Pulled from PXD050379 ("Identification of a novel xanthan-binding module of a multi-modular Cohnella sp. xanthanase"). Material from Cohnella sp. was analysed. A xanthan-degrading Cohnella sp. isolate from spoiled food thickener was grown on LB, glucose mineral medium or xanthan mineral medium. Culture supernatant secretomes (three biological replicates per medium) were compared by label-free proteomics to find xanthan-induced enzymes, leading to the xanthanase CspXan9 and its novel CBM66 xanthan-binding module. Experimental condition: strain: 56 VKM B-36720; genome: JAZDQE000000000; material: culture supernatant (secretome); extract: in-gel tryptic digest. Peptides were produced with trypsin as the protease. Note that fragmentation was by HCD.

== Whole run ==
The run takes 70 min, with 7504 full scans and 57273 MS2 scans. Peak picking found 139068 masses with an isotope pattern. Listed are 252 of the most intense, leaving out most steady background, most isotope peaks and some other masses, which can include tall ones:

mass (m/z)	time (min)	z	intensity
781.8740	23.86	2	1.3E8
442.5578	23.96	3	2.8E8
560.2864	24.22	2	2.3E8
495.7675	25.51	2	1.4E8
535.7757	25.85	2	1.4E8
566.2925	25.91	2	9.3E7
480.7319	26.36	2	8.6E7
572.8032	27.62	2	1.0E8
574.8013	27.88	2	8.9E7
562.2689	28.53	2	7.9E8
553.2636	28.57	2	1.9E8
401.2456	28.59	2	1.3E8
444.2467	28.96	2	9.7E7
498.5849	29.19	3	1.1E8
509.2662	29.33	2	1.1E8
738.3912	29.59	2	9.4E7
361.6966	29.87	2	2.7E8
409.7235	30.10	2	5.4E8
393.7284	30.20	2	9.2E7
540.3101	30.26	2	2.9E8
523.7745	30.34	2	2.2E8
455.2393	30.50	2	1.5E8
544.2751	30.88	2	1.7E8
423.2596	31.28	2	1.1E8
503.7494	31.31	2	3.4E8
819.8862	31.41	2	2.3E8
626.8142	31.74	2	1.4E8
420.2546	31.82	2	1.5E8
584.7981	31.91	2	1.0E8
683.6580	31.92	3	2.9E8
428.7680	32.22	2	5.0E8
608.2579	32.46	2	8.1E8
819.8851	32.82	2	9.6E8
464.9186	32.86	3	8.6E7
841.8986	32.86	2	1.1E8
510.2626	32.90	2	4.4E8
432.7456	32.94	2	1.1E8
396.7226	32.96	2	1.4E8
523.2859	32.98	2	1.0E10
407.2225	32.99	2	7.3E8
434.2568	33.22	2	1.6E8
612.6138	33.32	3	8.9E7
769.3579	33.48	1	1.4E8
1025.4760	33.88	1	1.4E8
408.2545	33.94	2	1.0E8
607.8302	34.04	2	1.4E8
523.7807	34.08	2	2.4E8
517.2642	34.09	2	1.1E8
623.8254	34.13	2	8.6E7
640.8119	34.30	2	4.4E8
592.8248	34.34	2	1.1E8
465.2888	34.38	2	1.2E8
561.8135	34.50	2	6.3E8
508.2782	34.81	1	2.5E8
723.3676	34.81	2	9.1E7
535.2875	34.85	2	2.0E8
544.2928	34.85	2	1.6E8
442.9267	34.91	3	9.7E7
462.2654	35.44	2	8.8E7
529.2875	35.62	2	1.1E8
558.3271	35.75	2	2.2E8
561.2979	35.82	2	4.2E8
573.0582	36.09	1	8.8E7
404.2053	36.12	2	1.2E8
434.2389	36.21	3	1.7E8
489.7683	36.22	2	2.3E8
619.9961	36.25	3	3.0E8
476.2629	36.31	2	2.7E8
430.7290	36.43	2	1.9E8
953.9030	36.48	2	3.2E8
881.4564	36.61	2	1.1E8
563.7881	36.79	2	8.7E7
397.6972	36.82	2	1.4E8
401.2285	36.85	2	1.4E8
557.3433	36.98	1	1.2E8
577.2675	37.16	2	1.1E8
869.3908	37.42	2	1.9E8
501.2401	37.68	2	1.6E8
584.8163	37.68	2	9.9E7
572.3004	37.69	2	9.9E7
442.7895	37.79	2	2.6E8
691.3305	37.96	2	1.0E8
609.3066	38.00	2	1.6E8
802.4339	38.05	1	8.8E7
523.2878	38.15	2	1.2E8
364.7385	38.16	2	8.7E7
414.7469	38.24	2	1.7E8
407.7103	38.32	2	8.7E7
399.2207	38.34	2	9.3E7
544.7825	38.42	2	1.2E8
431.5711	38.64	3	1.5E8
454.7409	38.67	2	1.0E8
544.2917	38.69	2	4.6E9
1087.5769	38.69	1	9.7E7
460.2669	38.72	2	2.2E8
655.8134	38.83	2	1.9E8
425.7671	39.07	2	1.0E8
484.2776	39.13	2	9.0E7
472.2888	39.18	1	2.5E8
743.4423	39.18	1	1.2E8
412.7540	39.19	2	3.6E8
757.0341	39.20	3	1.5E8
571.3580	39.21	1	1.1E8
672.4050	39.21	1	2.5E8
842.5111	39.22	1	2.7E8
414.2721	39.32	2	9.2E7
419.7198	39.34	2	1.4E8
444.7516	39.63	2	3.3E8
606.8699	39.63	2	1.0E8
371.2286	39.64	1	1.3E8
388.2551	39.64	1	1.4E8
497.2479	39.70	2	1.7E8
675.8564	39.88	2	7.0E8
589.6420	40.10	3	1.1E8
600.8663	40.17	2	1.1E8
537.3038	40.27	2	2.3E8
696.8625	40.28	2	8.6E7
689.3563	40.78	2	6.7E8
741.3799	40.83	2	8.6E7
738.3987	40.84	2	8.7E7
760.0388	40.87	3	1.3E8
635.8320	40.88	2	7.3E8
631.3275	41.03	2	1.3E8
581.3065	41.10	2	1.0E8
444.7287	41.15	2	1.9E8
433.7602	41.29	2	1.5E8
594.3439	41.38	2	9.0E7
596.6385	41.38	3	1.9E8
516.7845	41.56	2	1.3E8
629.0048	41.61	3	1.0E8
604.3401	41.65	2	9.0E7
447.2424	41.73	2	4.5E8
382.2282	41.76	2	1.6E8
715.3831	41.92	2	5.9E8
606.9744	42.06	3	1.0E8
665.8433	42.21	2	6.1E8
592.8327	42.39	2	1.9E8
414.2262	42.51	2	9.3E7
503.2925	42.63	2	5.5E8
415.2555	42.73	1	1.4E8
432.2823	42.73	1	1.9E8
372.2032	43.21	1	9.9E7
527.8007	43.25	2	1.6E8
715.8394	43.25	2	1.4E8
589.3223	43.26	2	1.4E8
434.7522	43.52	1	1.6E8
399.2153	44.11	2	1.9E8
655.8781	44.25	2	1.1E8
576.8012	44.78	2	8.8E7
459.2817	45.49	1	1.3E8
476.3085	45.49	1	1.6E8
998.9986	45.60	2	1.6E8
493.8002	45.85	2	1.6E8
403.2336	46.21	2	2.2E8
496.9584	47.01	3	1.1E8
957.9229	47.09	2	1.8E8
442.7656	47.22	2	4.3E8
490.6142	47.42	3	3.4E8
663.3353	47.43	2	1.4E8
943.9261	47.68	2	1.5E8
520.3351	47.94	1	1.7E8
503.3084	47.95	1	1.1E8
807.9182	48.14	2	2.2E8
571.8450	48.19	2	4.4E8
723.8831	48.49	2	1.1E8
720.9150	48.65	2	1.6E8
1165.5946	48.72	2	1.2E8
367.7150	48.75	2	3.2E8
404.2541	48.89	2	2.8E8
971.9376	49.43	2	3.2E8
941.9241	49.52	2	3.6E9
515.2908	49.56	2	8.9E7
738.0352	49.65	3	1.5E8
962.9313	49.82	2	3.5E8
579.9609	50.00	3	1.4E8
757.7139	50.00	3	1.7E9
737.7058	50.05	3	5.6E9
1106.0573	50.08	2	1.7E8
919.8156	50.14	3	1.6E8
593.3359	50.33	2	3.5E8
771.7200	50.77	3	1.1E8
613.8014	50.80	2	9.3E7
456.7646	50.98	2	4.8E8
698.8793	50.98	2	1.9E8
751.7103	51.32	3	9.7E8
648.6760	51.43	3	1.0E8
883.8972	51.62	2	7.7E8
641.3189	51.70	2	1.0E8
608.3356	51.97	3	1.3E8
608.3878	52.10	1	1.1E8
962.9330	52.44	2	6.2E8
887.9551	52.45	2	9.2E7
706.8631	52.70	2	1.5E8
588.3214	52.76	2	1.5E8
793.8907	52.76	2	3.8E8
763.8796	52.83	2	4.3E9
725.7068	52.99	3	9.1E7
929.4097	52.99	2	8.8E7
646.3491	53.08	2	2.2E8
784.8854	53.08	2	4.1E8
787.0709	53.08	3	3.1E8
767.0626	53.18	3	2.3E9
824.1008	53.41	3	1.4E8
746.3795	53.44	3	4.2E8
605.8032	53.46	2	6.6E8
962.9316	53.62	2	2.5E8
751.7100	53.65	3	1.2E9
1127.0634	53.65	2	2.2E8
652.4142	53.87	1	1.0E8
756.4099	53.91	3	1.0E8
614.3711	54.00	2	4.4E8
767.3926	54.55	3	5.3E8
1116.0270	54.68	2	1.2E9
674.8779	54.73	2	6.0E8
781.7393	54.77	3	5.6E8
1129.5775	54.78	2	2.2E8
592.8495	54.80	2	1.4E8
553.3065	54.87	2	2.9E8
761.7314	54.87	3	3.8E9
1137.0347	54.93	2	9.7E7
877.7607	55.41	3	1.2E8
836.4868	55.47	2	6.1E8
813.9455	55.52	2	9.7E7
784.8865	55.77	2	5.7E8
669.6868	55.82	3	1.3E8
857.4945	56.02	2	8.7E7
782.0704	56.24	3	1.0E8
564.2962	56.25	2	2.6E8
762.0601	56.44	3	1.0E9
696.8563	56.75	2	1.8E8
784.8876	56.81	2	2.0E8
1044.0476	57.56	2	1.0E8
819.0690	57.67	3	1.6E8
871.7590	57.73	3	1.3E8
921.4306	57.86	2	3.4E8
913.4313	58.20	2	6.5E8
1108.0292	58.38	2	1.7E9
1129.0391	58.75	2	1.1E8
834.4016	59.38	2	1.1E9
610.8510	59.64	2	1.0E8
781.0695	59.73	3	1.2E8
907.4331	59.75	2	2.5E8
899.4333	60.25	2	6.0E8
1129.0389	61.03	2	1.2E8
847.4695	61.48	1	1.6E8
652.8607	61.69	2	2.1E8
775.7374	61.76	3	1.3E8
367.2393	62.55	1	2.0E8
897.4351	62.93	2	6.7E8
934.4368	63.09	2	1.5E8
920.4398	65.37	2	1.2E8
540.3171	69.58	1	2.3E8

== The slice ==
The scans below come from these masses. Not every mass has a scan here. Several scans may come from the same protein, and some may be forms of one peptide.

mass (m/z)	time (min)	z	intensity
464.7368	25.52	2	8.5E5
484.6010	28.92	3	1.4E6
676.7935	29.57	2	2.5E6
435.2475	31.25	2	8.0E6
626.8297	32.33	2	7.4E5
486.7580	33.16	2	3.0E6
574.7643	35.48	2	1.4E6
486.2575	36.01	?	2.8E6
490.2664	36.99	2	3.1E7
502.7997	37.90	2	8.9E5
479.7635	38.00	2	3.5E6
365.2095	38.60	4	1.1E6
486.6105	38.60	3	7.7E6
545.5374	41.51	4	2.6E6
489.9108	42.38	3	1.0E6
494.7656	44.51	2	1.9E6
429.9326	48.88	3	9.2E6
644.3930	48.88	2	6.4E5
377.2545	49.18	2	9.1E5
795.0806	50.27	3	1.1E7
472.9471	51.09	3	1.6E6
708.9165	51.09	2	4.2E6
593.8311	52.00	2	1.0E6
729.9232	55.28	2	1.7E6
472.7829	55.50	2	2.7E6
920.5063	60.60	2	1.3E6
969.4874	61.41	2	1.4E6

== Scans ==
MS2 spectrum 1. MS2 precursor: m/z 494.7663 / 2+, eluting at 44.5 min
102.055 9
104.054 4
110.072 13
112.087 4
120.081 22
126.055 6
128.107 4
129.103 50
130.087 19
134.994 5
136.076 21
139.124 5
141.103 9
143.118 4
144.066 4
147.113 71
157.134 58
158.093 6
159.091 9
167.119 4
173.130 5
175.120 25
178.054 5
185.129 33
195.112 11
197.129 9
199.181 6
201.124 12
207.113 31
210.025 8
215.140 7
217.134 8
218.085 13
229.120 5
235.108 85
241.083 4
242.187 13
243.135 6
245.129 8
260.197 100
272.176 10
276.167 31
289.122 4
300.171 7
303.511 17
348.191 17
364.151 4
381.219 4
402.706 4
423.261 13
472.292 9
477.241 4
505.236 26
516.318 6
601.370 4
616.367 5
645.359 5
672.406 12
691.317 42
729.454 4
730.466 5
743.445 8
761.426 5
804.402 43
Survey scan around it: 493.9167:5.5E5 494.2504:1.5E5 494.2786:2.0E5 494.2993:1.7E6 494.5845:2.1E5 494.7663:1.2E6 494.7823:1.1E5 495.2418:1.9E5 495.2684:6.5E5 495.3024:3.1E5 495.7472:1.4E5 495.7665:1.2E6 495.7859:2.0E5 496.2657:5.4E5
Labelled peaks: 157.134: a2, 804.402: y6, 691.317: y5, 185.129: b2, 276.167: y2, 505.236: y4, 175.120: y1, 159.091: Imm-W, 158.093: y1-NH3, 167.119: b2-H2O, 402.706: y6++, 112.087: Imm-R-NH3
Possible peptides:
#1 AILWNDTR, fair, 70%

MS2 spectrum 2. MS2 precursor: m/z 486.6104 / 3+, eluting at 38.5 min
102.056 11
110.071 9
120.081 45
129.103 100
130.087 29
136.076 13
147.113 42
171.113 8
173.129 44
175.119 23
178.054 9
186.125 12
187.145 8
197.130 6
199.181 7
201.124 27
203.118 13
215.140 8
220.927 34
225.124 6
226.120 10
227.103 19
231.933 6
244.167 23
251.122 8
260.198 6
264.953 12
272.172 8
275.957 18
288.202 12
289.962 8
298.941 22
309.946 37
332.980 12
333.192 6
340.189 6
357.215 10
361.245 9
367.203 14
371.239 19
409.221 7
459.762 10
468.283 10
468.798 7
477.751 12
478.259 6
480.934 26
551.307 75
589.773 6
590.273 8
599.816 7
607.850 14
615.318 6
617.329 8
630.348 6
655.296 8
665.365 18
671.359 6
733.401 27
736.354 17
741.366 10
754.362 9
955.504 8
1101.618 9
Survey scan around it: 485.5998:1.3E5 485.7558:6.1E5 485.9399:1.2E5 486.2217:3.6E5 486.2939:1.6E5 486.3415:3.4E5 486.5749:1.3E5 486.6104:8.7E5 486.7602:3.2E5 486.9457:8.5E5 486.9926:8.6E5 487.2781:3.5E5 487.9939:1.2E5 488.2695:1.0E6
Labelled peaks: 129.103: y1-H2O, 551.307: y10++, 120.081: Imm-F, 147.113: y1, 130.087: y1-NH3, 480.934: prec-NH3+++, 227.103: b2-NH3, 665.365: y12++, 607.850: y11++, 357.215: b3, 226.120: b2-H2O, 361.245: y3, 1101.618: y10, 599.816: b11++, 340.189: b3-NH3, 260.198: y2, 630.348: y6
Possible peptides:
#1 KDIPAFRPGDTLK, firm, 99%

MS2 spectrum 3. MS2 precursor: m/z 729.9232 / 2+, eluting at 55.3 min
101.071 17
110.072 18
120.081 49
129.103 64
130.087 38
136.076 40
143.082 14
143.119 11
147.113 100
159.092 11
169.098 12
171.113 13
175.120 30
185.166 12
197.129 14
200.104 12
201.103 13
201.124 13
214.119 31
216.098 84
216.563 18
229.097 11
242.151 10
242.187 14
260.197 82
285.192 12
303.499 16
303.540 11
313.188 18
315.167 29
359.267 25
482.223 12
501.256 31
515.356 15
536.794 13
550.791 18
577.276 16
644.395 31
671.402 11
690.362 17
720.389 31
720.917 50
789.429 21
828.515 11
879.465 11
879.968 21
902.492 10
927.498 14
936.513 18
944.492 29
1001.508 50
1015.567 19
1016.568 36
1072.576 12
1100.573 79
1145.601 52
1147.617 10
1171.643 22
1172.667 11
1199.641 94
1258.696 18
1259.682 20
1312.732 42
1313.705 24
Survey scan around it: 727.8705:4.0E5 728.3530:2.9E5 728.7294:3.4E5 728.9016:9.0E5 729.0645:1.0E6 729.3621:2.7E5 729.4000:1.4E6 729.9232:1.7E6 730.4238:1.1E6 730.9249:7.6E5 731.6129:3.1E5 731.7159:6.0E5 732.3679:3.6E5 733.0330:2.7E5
Labelled peaks: none
Possible peptides: no peptide assigned

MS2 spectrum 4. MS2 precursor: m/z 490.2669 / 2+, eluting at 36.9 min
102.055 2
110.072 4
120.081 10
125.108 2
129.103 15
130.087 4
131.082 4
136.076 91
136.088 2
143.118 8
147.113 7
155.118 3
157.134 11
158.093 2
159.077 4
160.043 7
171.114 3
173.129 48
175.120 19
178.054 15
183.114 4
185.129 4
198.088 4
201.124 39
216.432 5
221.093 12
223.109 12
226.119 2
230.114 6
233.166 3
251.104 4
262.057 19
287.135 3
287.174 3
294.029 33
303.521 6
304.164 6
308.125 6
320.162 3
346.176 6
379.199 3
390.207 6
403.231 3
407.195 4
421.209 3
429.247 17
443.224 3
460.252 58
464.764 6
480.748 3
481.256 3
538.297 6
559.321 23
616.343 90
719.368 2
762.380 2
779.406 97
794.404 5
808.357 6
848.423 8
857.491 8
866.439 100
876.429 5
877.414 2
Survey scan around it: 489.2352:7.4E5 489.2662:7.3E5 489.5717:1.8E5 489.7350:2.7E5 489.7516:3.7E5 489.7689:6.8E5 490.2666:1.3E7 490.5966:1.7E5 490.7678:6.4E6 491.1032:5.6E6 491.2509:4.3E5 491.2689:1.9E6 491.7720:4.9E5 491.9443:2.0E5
Labelled peaks: 866.439: y8, 779.406: y7, 136.076: Imm-Y, 616.343: y6, 460.252: y4, 173.129: a2, 201.124: b2, 559.321: y5, 175.120: y1, 221.093: int. YG, 223.109: int. SY-CO, 848.423: y8-H2O, 304.164: y2, 308.125: int. SYG, 346.176: b3-H2O, 390.207: y7++, 407.195: int. SYGV, 183.114: b2-H2O, 251.104: int. SY, 403.231: y3, 443.224: y4-NH3, 421.209: b4, 481.256: prec-H2O++, 320.162: int. YGV, 287.135: y2-NH3, 158.093: y1-NH3, 102.055: Imm-E, 762.380: y7-NH3
Possible peptides:
#1 ISYGVGVER, firm, 99%

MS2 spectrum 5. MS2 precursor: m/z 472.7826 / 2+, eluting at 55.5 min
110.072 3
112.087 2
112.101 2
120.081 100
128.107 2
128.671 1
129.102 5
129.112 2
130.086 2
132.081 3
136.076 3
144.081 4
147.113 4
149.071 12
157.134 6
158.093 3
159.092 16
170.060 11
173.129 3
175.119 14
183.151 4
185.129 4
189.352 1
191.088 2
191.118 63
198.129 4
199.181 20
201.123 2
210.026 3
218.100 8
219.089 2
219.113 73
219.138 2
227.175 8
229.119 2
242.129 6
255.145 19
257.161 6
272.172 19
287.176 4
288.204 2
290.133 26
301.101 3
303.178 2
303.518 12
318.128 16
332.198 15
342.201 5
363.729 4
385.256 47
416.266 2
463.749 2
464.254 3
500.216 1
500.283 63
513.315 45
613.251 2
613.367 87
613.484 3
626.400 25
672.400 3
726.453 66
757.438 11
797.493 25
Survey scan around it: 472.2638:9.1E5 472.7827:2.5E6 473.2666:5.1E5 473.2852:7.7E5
Labelled peaks: 120.081: Imm-F, 613.367: y5, 219.113: b2, 726.453: y6, 191.118: a2, 500.283: y4, 385.256: y3, 797.493: y7, 199.181: int. IL-CO, 272.172: y2, 255.145: y2-NH3, 332.198: b3, 175.119: y1, 227.175: int. IL, 157.134: int. AI-CO, 242.129: y4-NH3++, 342.201: int. ILD, 185.129: int. AI, 363.729: y6++, 158.093: y1-NH3, 229.119: int. LD, 112.087: Imm-R-NH3, 129.112: Imm-R, 201.123: int. LD-CO
Possible peptides:
#1 FAILDIPR, firm, 99%

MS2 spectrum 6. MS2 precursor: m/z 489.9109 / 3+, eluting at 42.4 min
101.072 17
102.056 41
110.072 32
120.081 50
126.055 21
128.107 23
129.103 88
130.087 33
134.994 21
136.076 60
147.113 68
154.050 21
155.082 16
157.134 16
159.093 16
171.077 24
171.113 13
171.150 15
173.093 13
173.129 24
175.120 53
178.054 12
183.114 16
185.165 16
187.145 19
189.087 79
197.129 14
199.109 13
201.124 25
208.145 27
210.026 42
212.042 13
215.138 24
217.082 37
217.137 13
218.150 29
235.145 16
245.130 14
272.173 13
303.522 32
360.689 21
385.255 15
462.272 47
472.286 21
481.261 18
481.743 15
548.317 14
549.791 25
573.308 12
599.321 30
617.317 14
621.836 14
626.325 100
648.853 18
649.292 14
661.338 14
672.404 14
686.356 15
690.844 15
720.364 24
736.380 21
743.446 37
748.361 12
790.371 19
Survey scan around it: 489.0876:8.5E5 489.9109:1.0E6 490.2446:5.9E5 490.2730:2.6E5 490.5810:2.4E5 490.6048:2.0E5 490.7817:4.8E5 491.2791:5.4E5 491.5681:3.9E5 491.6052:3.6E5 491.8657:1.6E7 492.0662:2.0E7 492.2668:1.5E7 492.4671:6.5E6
Labelled peaks: 626.325: y10++, 129.103: y1-H2O, 189.087: a2, 147.113: y1, 120.081: Imm-F, 462.272: y4, 102.056: Imm-E, 217.082: b2, 130.087: y1-NH3, 218.150: y2, 201.124: y2-NH3, 720.364: y6, 360.689: y6++, 183.114: y3++, 690.844: y11++, 649.292: b5, 617.317: y10-H2O++, 573.308: y5-H2O, 748.361: b6
Possible peptides:
#1 SEFREVEEPFAK, firm, 99%

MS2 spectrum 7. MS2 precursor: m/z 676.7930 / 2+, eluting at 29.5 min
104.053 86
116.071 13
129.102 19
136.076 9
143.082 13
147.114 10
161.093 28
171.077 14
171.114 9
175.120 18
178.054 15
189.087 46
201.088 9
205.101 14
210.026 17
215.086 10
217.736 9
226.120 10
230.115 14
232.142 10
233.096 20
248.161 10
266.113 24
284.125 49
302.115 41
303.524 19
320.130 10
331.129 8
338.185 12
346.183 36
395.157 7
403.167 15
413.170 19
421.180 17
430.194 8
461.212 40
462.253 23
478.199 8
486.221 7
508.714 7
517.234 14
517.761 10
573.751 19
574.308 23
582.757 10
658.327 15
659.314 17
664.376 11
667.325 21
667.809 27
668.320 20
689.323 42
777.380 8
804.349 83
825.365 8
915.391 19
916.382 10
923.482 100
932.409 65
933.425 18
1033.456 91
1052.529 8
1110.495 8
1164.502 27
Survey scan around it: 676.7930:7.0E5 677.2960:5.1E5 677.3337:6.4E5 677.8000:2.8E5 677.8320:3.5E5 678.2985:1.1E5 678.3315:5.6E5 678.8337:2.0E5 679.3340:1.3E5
Labelled peaks: 1033.456: y9, 104.053: Imm-M, 804.349: y7, 932.409: y8, 189.087: b2, 689.323: y6, 302.115: b3-H2O, 461.212: y4, 346.183: y3, 161.093: a2, 1164.502: y10, 233.096: int. TM, 915.391: y8-NH3, 573.751: y10-H2O++, 175.120: y1, 421.180: b4, 403.167: b4-H2O, 171.077: b2-H2O, 205.101: int. TM-CO, 517.234: y9++, 230.115: int. TQ, 320.130: b3, 582.757: y10++, 232.142: y2, 215.086: int. TM-H2O, 508.714: y9-NH3++
Possible peptides:
#1 STMTQDDIDNGR, firm, 99%

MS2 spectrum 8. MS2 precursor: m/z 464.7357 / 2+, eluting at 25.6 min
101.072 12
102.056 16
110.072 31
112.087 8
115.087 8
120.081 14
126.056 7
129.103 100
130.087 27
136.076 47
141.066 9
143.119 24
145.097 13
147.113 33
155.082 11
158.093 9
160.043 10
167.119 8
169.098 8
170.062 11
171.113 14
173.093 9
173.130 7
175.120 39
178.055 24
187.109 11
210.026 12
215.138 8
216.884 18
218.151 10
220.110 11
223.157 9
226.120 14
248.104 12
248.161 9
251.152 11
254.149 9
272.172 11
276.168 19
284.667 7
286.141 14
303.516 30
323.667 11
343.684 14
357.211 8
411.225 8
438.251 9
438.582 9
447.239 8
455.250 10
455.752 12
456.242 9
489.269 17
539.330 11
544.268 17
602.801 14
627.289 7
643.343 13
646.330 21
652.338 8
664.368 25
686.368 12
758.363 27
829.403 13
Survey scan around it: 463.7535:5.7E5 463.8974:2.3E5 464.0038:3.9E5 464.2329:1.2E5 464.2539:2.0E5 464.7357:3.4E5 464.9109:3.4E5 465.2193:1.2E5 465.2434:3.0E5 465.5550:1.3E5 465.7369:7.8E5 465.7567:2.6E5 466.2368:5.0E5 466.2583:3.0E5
Labelled peaks: 175.120: y1, 110.072: Imm-H, 758.363: y6, 143.119: a2, 544.268: y4, 171.113: b2, 286.141: b3, 829.403: y7, 643.343: y5, 158.093: y1-NH3, 112.087: Imm-R-NH3
Possible peptides:
#1 VADVMTHR, good, 90%

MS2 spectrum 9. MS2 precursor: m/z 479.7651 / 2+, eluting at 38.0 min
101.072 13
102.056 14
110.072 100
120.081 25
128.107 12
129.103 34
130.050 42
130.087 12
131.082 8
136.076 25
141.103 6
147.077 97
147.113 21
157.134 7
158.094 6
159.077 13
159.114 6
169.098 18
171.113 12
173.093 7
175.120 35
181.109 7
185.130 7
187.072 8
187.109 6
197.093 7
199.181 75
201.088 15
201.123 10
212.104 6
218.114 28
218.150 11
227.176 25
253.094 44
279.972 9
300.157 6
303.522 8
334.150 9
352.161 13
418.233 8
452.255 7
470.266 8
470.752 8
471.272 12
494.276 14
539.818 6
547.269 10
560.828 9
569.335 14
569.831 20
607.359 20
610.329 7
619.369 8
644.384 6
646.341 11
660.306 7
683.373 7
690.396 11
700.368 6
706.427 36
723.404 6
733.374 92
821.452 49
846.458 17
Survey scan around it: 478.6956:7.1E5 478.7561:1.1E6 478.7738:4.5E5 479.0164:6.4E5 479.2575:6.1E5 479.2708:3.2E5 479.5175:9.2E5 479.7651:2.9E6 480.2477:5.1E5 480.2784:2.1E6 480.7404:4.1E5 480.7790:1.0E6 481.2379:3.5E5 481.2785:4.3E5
Labelled peaks: 110.072: Imm-H, 821.452: y7, 253.094: b2, 706.427: y6, 175.120: y1, 120.081: Imm-F, 607.359: y5, 494.276: y4, 352.161: b3, 334.150: b3-H2O, 470.752: prec-H2O++, 158.094: y1-NH3
Possible peptides:
#1 HDVIAFTR, good, 90%

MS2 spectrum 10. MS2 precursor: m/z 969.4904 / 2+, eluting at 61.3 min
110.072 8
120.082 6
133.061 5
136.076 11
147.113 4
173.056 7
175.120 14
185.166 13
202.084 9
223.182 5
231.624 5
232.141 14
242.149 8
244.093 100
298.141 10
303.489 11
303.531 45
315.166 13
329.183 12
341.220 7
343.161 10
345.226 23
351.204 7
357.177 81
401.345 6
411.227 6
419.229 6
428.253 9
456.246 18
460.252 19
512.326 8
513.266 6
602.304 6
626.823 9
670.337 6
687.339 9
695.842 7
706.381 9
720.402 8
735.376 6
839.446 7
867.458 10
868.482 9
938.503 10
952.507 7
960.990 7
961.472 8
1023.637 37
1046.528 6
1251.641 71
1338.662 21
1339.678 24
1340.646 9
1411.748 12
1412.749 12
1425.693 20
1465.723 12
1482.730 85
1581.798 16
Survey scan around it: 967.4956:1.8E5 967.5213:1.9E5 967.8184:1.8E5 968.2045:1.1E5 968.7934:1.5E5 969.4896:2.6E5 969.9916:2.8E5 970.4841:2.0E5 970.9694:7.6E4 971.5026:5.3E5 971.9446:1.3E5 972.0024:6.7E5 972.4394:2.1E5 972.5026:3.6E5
Labelled peaks: 244.093: b3, 1482.730: y14, 357.177: b4, 1251.641: y11, 345.226: y3, 1338.662: y12, 1425.693: y13, 460.252: y4, 456.246: b5, 1581.798: y15, 175.120: y1, 232.141: y2, 329.183: a4, 1465.723: y14-NH3, 938.503: y8, 867.458: y7, 428.253: a5, 687.339: b8, 242.149: int. GAL, 720.402: y6, 173.056: b2, 341.220: int. GALV, 513.266: b6, 120.082: Imm-F
Possible peptides:
#1 DGALVGSSPSEAFFIDIGR, firm, 99%

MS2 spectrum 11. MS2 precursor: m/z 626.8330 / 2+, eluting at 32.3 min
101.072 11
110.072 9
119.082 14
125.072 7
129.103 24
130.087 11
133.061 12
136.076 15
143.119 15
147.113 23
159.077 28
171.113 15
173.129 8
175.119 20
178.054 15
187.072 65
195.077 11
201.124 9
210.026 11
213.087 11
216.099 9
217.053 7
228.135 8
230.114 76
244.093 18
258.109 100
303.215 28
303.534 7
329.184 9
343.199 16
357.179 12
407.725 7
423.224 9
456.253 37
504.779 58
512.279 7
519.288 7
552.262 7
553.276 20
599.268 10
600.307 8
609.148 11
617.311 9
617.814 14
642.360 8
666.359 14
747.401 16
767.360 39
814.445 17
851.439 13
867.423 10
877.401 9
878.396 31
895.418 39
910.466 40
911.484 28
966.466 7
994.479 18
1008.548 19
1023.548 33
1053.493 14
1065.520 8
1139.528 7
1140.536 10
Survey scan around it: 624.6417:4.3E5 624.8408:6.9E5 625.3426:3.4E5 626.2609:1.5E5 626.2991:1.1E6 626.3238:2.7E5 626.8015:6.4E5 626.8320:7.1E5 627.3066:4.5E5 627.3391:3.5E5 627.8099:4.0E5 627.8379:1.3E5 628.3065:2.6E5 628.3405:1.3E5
Labelled peaks: 230.114: b2, 910.466: y7, 1023.548: y8, 303.215: y2, 175.119: y1, 747.401: y6, 343.199: b3, 136.076: Imm-Y, 101.072: Imm-Q, 213.087: b2-NH3, 512.279: y8++, 519.288: y4
Possible peptides:
#1 TQIYEVTDKR, firm, 99%

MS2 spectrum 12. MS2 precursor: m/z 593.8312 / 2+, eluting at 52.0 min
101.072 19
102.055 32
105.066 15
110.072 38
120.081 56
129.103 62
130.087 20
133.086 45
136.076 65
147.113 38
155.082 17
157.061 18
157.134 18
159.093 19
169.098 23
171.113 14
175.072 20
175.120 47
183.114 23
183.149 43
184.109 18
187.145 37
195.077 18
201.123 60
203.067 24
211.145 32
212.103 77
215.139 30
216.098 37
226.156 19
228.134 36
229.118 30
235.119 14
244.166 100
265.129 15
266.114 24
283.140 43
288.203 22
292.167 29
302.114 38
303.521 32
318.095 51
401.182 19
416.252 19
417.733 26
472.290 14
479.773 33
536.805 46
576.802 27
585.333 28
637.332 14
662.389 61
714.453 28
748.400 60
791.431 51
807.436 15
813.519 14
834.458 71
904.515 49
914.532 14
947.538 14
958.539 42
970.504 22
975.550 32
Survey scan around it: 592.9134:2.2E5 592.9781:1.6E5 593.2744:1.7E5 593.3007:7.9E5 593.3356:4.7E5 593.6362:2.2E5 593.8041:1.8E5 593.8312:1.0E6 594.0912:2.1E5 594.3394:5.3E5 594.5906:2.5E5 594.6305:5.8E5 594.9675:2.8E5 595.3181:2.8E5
Labelled peaks: 244.166: y2, 212.103: b2, 129.103: y1-H2O, 662.389: y6, 120.081: Imm-F, 791.431: y7, 904.515: y8, 536.805: y10++, 283.140: b3, 147.113: y1, 975.550: y9, 102.055: Imm-E, 266.114: b3-NH3, 130.087: y1-NH3, 226.156: y2-H2O, 184.109: a2, 195.077: b2-NH3, 265.129: b3-H2O
Possible peptides:
#1 NPALEGFTLPK, firm, 99%

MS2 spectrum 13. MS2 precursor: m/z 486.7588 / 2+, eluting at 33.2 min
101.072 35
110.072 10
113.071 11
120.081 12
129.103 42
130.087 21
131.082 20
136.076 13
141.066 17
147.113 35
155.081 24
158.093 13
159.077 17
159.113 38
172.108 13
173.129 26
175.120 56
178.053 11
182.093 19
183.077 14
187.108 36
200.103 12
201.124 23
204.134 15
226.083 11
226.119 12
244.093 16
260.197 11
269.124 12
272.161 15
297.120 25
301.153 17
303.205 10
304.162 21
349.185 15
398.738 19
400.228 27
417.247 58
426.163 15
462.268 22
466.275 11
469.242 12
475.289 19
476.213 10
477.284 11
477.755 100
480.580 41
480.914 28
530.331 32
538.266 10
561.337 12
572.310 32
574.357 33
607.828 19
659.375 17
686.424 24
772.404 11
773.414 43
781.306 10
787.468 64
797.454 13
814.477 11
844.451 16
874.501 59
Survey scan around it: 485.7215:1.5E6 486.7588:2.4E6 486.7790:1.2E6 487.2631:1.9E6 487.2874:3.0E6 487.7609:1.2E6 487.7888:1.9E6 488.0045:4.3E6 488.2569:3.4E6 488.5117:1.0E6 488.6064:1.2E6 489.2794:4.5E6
Labelled peaks: 477.755: prec-H2O++, 417.247: y3, 175.120: y1, 773.414: y6, 101.072: a1, 530.331: y4, 297.120: b3-NH3, 304.162: y2, 182.093: b2-H2O, 659.375: y5, 844.451: y7, 426.163: b4-NH3, 183.077: b2-NH3, 158.093: y1-NH3, 172.108: a2, 200.103: b2, 538.266: b5-H2O
Possible peptides:
#1 QANEILER, firm, 99%

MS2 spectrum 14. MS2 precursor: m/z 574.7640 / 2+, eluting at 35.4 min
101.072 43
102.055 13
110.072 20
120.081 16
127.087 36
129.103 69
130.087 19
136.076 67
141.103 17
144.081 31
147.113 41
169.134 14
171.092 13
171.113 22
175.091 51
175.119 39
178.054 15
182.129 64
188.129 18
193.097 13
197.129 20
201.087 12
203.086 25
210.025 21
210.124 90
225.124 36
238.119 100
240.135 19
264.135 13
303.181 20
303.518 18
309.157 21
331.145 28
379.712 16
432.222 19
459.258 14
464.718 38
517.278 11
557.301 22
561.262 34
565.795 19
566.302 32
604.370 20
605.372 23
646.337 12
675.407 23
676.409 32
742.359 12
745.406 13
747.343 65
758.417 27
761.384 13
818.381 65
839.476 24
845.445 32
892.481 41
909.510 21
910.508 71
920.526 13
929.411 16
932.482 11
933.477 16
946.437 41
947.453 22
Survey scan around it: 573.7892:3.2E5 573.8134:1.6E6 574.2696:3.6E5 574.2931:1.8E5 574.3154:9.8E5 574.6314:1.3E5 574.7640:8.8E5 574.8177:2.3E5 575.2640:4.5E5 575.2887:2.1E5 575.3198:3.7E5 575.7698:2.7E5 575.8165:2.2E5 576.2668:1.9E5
Labelled peaks: 818.381: y6, 747.343: y5, 175.091: a2, 101.072: Imm-Q, 946.437: y7, 175.119: y1, 464.718: y7-H2O++, 561.262: y4, 331.145: b3, 203.086: b2, 303.181: y2, 432.222: y3, 929.411: y7-NH3, 102.055: Imm-E
Possible peptides:
#1 AMQAWEEQR, firm, 99%

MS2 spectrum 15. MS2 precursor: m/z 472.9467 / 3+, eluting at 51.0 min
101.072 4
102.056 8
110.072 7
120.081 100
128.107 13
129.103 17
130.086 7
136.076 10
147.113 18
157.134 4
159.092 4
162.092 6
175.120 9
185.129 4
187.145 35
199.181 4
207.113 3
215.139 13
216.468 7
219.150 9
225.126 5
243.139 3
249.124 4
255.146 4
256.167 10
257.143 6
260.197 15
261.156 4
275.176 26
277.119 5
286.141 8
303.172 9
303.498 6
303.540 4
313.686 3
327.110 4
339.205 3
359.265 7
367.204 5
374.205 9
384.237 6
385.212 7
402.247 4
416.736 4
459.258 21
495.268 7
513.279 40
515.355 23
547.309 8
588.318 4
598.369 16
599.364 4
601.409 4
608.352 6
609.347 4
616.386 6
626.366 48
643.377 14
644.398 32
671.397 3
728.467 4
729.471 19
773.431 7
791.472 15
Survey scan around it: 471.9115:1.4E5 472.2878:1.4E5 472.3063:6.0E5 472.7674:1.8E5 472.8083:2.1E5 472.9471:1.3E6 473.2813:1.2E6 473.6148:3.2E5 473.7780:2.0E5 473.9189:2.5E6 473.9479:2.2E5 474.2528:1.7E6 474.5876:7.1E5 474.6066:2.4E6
Labelled peaks: 120.081: Imm-F, 626.366: b5, 513.279: b4, 644.398: y6, 515.355: y5, 147.113: y1, 129.103: y1-H2O, 598.369: a5, 260.197: y2, 791.472: y7, 256.167: int. GVV, 286.141: int. EGV, 102.056: a1, 773.431: b6, 359.265: y3, 130.086: y1-NH3, 495.268: b4-H2O, 608.352: b5-H2O, 257.143: b4++, 384.237: int. RVQ, 277.119: int. FE, 249.124: int. FE-CO, 101.072: Imm-Q, 313.686: b5++
Possible peptides:
#1 ERVQLFEGVVIK, firm, 99%

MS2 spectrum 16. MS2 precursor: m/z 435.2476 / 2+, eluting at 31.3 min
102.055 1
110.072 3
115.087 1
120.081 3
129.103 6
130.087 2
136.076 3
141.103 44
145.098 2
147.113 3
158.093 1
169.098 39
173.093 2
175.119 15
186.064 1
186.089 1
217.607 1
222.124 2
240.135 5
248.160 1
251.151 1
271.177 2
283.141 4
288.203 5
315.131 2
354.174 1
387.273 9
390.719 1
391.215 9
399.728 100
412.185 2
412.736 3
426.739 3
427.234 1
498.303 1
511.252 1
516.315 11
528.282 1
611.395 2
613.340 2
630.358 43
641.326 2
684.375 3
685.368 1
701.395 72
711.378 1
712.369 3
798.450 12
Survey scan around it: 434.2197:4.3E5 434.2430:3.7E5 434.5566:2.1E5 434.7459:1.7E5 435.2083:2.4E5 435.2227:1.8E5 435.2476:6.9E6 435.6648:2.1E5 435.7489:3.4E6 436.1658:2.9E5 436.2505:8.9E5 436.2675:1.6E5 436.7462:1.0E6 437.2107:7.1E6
Labelled peaks: 399.728: y7++, 701.395: y6, 141.103: a2, 630.358: y5, 169.098: b2, 175.119: y1, 798.450: y7, 516.315: y4, 391.215: y7-NH3++, 387.273: y3, 288.203: y2, 240.135: b3, 283.141: int. PAN, 684.375: y6-NH3, 412.185: int. PANE, 315.131: int. ANE, 271.177: y2-NH3, 222.124: b3-H2O, 498.303: y4-H2O, 102.055: Imm-E, 158.093: y1-NH3, 390.719: y7-H2O++, 186.089: int. AN, 511.252: int. PANEV, 354.174: b4
Possible peptides:
#1 APANEVLR, firm, 99%

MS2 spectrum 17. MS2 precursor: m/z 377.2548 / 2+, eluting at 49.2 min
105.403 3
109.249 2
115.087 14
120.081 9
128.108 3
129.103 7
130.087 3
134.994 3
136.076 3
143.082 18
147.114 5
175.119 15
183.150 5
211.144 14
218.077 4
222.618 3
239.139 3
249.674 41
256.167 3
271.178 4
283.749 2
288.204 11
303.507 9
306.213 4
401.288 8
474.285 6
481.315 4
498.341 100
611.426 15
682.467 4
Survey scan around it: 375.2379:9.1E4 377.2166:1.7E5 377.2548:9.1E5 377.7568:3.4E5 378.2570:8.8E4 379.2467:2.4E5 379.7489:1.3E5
Labelled peaks: 498.341: y4, 249.674: y4++, 143.082: b2, 611.426: y5, 175.119: y1, 211.144: int. LP, 115.087: a2, 288.204: y2, 401.288: y3, 183.150: int. LP-CO, 481.315: y4-NH3, 306.213: y5++, 271.178: y2-NH3, 682.467: y6, 256.167: b3
Possible peptides:
#1 AALPLLR, good, 90%
#2 AALPILR, speculative, 5%
Mass alone cannot separate the I and L versions.

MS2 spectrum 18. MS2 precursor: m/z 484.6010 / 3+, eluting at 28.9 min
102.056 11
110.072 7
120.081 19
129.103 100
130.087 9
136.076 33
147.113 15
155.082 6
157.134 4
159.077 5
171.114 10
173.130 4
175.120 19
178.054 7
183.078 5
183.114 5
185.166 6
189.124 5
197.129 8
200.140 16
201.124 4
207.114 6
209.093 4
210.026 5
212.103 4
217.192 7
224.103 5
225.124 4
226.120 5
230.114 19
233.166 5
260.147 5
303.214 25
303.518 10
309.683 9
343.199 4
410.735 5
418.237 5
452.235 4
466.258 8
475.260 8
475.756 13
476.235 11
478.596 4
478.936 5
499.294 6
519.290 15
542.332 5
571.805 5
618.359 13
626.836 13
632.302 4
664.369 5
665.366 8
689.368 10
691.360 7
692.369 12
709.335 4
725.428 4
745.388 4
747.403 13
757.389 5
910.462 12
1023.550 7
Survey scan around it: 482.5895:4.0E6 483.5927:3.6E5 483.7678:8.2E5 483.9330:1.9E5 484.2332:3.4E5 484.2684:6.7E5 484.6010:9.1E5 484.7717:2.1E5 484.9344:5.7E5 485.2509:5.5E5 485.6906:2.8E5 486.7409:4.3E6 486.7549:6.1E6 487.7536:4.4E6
Compared with scan 11, this peptide measures about 199.13 Da heavier. Shared peaks include scan 11's y1, y2, y4, y6, y7 and y8. Moved by the same mass: that scan's b3 to 542.332 (b5 here).
Labelled peaks: 136.076: Imm-Y, 303.214: y2, 175.120: y1, 200.140: b2, 519.290: y4, 618.359: y5, 626.836: y10++, 747.403: y6, 910.462: y7, 102.056: Imm-E, 309.683: y5++, 1023.550: y8, 542.332: b5, 260.147: y4++, 418.237: y3, 183.114: b2-NH3, 478.596: prec-H2O+++, 343.199: int. TQI
Possible peptides:
#1 AKTQIYEVTDKR, firm, 99%

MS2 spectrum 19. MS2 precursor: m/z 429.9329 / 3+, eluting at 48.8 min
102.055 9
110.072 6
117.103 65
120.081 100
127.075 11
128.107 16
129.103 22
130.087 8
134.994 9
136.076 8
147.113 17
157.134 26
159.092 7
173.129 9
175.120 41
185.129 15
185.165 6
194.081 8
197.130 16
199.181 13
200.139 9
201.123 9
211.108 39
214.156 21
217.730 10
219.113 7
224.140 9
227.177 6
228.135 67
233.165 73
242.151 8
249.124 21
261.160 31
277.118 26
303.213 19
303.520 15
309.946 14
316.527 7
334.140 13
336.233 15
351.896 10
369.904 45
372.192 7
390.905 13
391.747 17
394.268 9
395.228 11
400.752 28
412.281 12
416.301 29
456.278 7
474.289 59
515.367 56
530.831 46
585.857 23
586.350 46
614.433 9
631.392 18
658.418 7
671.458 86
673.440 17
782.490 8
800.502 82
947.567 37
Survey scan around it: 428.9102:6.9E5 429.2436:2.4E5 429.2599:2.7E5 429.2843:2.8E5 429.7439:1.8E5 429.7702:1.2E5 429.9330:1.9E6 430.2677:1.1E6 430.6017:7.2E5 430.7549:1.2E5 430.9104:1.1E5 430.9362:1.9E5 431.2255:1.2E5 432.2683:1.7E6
Labelled peaks: 120.081: Imm-F, 671.458: y6, 800.502: y7, 233.165: int. LF-CO, 228.135: b2, 474.289: y8++, 515.367: y4, 586.350: y10-NH3++, 530.831: y9++, 175.120: y1, 211.108: b2-NH3, 947.567: y8, 261.160: int. LF, 416.301: y3, 400.752: y7++, 277.118: int. FE, 585.857: y10-H2O++, 249.124: int. FE-CO, 214.156: int. QL-CO, 303.213: y2, 391.747: y7-H2O++, 336.233: y6++, 334.140: int. FEG, 200.139: a2, 102.055: Imm-E, 614.433: y5, 242.151: int. QL, 782.490: y7-H2O, 316.527: y8+++
Possible peptides:
#1 VQLFEGVVIKR, firm, 99%

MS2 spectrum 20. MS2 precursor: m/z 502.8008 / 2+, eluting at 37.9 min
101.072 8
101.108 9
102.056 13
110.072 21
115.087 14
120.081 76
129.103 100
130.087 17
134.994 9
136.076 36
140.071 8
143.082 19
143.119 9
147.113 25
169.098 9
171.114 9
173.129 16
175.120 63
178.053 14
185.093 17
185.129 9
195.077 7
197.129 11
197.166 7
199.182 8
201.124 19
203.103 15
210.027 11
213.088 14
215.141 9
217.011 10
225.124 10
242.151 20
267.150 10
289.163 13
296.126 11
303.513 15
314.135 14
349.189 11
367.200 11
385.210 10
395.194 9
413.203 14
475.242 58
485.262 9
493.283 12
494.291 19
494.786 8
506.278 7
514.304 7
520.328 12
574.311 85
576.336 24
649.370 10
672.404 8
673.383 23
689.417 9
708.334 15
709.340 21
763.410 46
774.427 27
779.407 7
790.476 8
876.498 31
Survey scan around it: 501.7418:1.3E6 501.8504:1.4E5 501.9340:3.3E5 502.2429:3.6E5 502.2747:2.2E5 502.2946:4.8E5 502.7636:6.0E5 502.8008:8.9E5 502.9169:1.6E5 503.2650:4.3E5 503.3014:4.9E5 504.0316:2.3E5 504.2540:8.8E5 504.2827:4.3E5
Labelled peaks: 120.081: Imm-F, 175.120: y1, 763.410: y6, 876.498: y7, 494.291: prec-NH3++, 102.056: Imm-E, 520.328: y4, 649.370: y5, 101.108: a1
Possible peptides:
#1 KLNEVVFR, firm, 99%

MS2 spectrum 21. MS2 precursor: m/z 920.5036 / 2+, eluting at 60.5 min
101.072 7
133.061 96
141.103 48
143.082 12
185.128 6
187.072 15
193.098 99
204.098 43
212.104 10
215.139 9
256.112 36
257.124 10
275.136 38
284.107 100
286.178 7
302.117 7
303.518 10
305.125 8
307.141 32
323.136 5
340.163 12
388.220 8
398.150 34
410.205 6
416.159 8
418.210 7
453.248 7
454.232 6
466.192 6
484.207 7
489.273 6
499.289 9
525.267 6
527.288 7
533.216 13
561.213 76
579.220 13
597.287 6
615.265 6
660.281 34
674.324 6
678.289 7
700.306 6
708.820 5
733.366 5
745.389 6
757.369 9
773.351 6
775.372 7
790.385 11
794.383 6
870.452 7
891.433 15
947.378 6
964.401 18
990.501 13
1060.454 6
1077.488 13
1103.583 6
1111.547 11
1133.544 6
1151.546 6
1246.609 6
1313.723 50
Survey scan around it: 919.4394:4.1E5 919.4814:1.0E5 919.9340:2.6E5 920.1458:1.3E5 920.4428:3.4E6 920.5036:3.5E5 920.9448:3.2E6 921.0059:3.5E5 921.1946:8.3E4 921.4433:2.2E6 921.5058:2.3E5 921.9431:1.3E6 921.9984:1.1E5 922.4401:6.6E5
Labelled peaks: 1313.723: y12, 891.433: y8, 990.501: y9, 790.385: y7, 499.289: a6, 527.288: b6, 101.072: a2, 1103.583: y10, 773.351: y7-NH3, 733.366: y6
Possible peptides:
#1 GAVEGLPLLVTGPADFQR, good, 90%

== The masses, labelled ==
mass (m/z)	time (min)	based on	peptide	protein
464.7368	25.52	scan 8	VADVMTHR	a variant or close relative of Phage tail sheath subtilisin-like domain-containing protein (A0ABT6TG29)
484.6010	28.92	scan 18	AKTQIYEVTDKR	Phage tail sheath subtilisin-like domain-containing protein (A0ABT6TG29)
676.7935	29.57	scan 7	STMTQDDIDNGR	Phage tail sheath subtilisin-like domain-containing protein (A0ABT6TG29)
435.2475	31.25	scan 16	APANEVLR	Phage tail sheath subtilisin-like domain-containing protein (A0ABT6TG29)
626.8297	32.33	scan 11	TQIYEVTDKR	Phage tail sheath subtilisin-like domain-containing protein (A0ABT6TG29)
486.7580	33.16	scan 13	QANEILER	purB
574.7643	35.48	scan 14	AMQAWEEQR	purB
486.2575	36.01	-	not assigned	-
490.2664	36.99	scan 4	ISYGVGVER	rplS
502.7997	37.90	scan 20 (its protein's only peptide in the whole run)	KLNEVVFR	glgB (rests on one peptide)
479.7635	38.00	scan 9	HDVIAFTR	purB
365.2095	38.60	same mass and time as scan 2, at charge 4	KDIPAFRPGDTLK	rplS
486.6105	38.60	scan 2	KDIPAFRPGDTLK	rplS
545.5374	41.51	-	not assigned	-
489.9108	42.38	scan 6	SEFREVEEPFAK	purB
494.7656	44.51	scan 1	AILWNDTR (uncertain)	xylB, if the peptide is right
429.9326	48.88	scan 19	VQLFEGVVIKR	rplS
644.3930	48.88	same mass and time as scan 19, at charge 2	VQLFEGVVIKR	rplS
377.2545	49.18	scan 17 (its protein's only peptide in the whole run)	AALPLLR	SDR family oxidoreductase (A0ABT6TQ44) (rests on one peptide)
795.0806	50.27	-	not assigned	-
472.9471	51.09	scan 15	ERVQLFEGVVIK	rplS
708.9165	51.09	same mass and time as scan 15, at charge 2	ERVQLFEGVVIK	rplS
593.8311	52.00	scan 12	NPALEGFTLPK	xylB
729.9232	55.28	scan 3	not assigned	-
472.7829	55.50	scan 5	FAILDIPR	Phage tail sheath subtilisin-like domain-containing protein (A0ABT6TG29)
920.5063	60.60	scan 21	GAVEGLPLLVTGPADFQR	Phage tail sheath subtilisin-like domain-containing protein (A0ABT6TG29)
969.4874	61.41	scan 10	DGALVGSSPSEAFFIDIGR	Phage tail sheath subtilisin-like domain-containing protein (A0ABT6TG29)

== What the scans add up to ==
- Scans 2, 4, 15 and 19: 4 peptides of Large ribosomal subunit protein bL19 (rplS, A0ABT6THC1, Cohnella hashimotonis). These scans cover residues 14-26, 37-49 and 63-71 of its 113 residues.
- Scans 5, 7, 8, 10, 11, 16, 18 and 21: 8 peptides of Phage tail sheath subtilisin-like domain-containing protein (KB449_11860, A0ABT6TG29, Cohnella hashimotonis) or of its close relatives.
- Scans 6, 9, 13 and 14: 4 peptides of Adenylosuccinate lyase (purB, A0ABT6TMW2, Cohnella hashimotonis). These scans cover residues 68-75, 108-115, 246-257 and 379-387 of its 431 residues.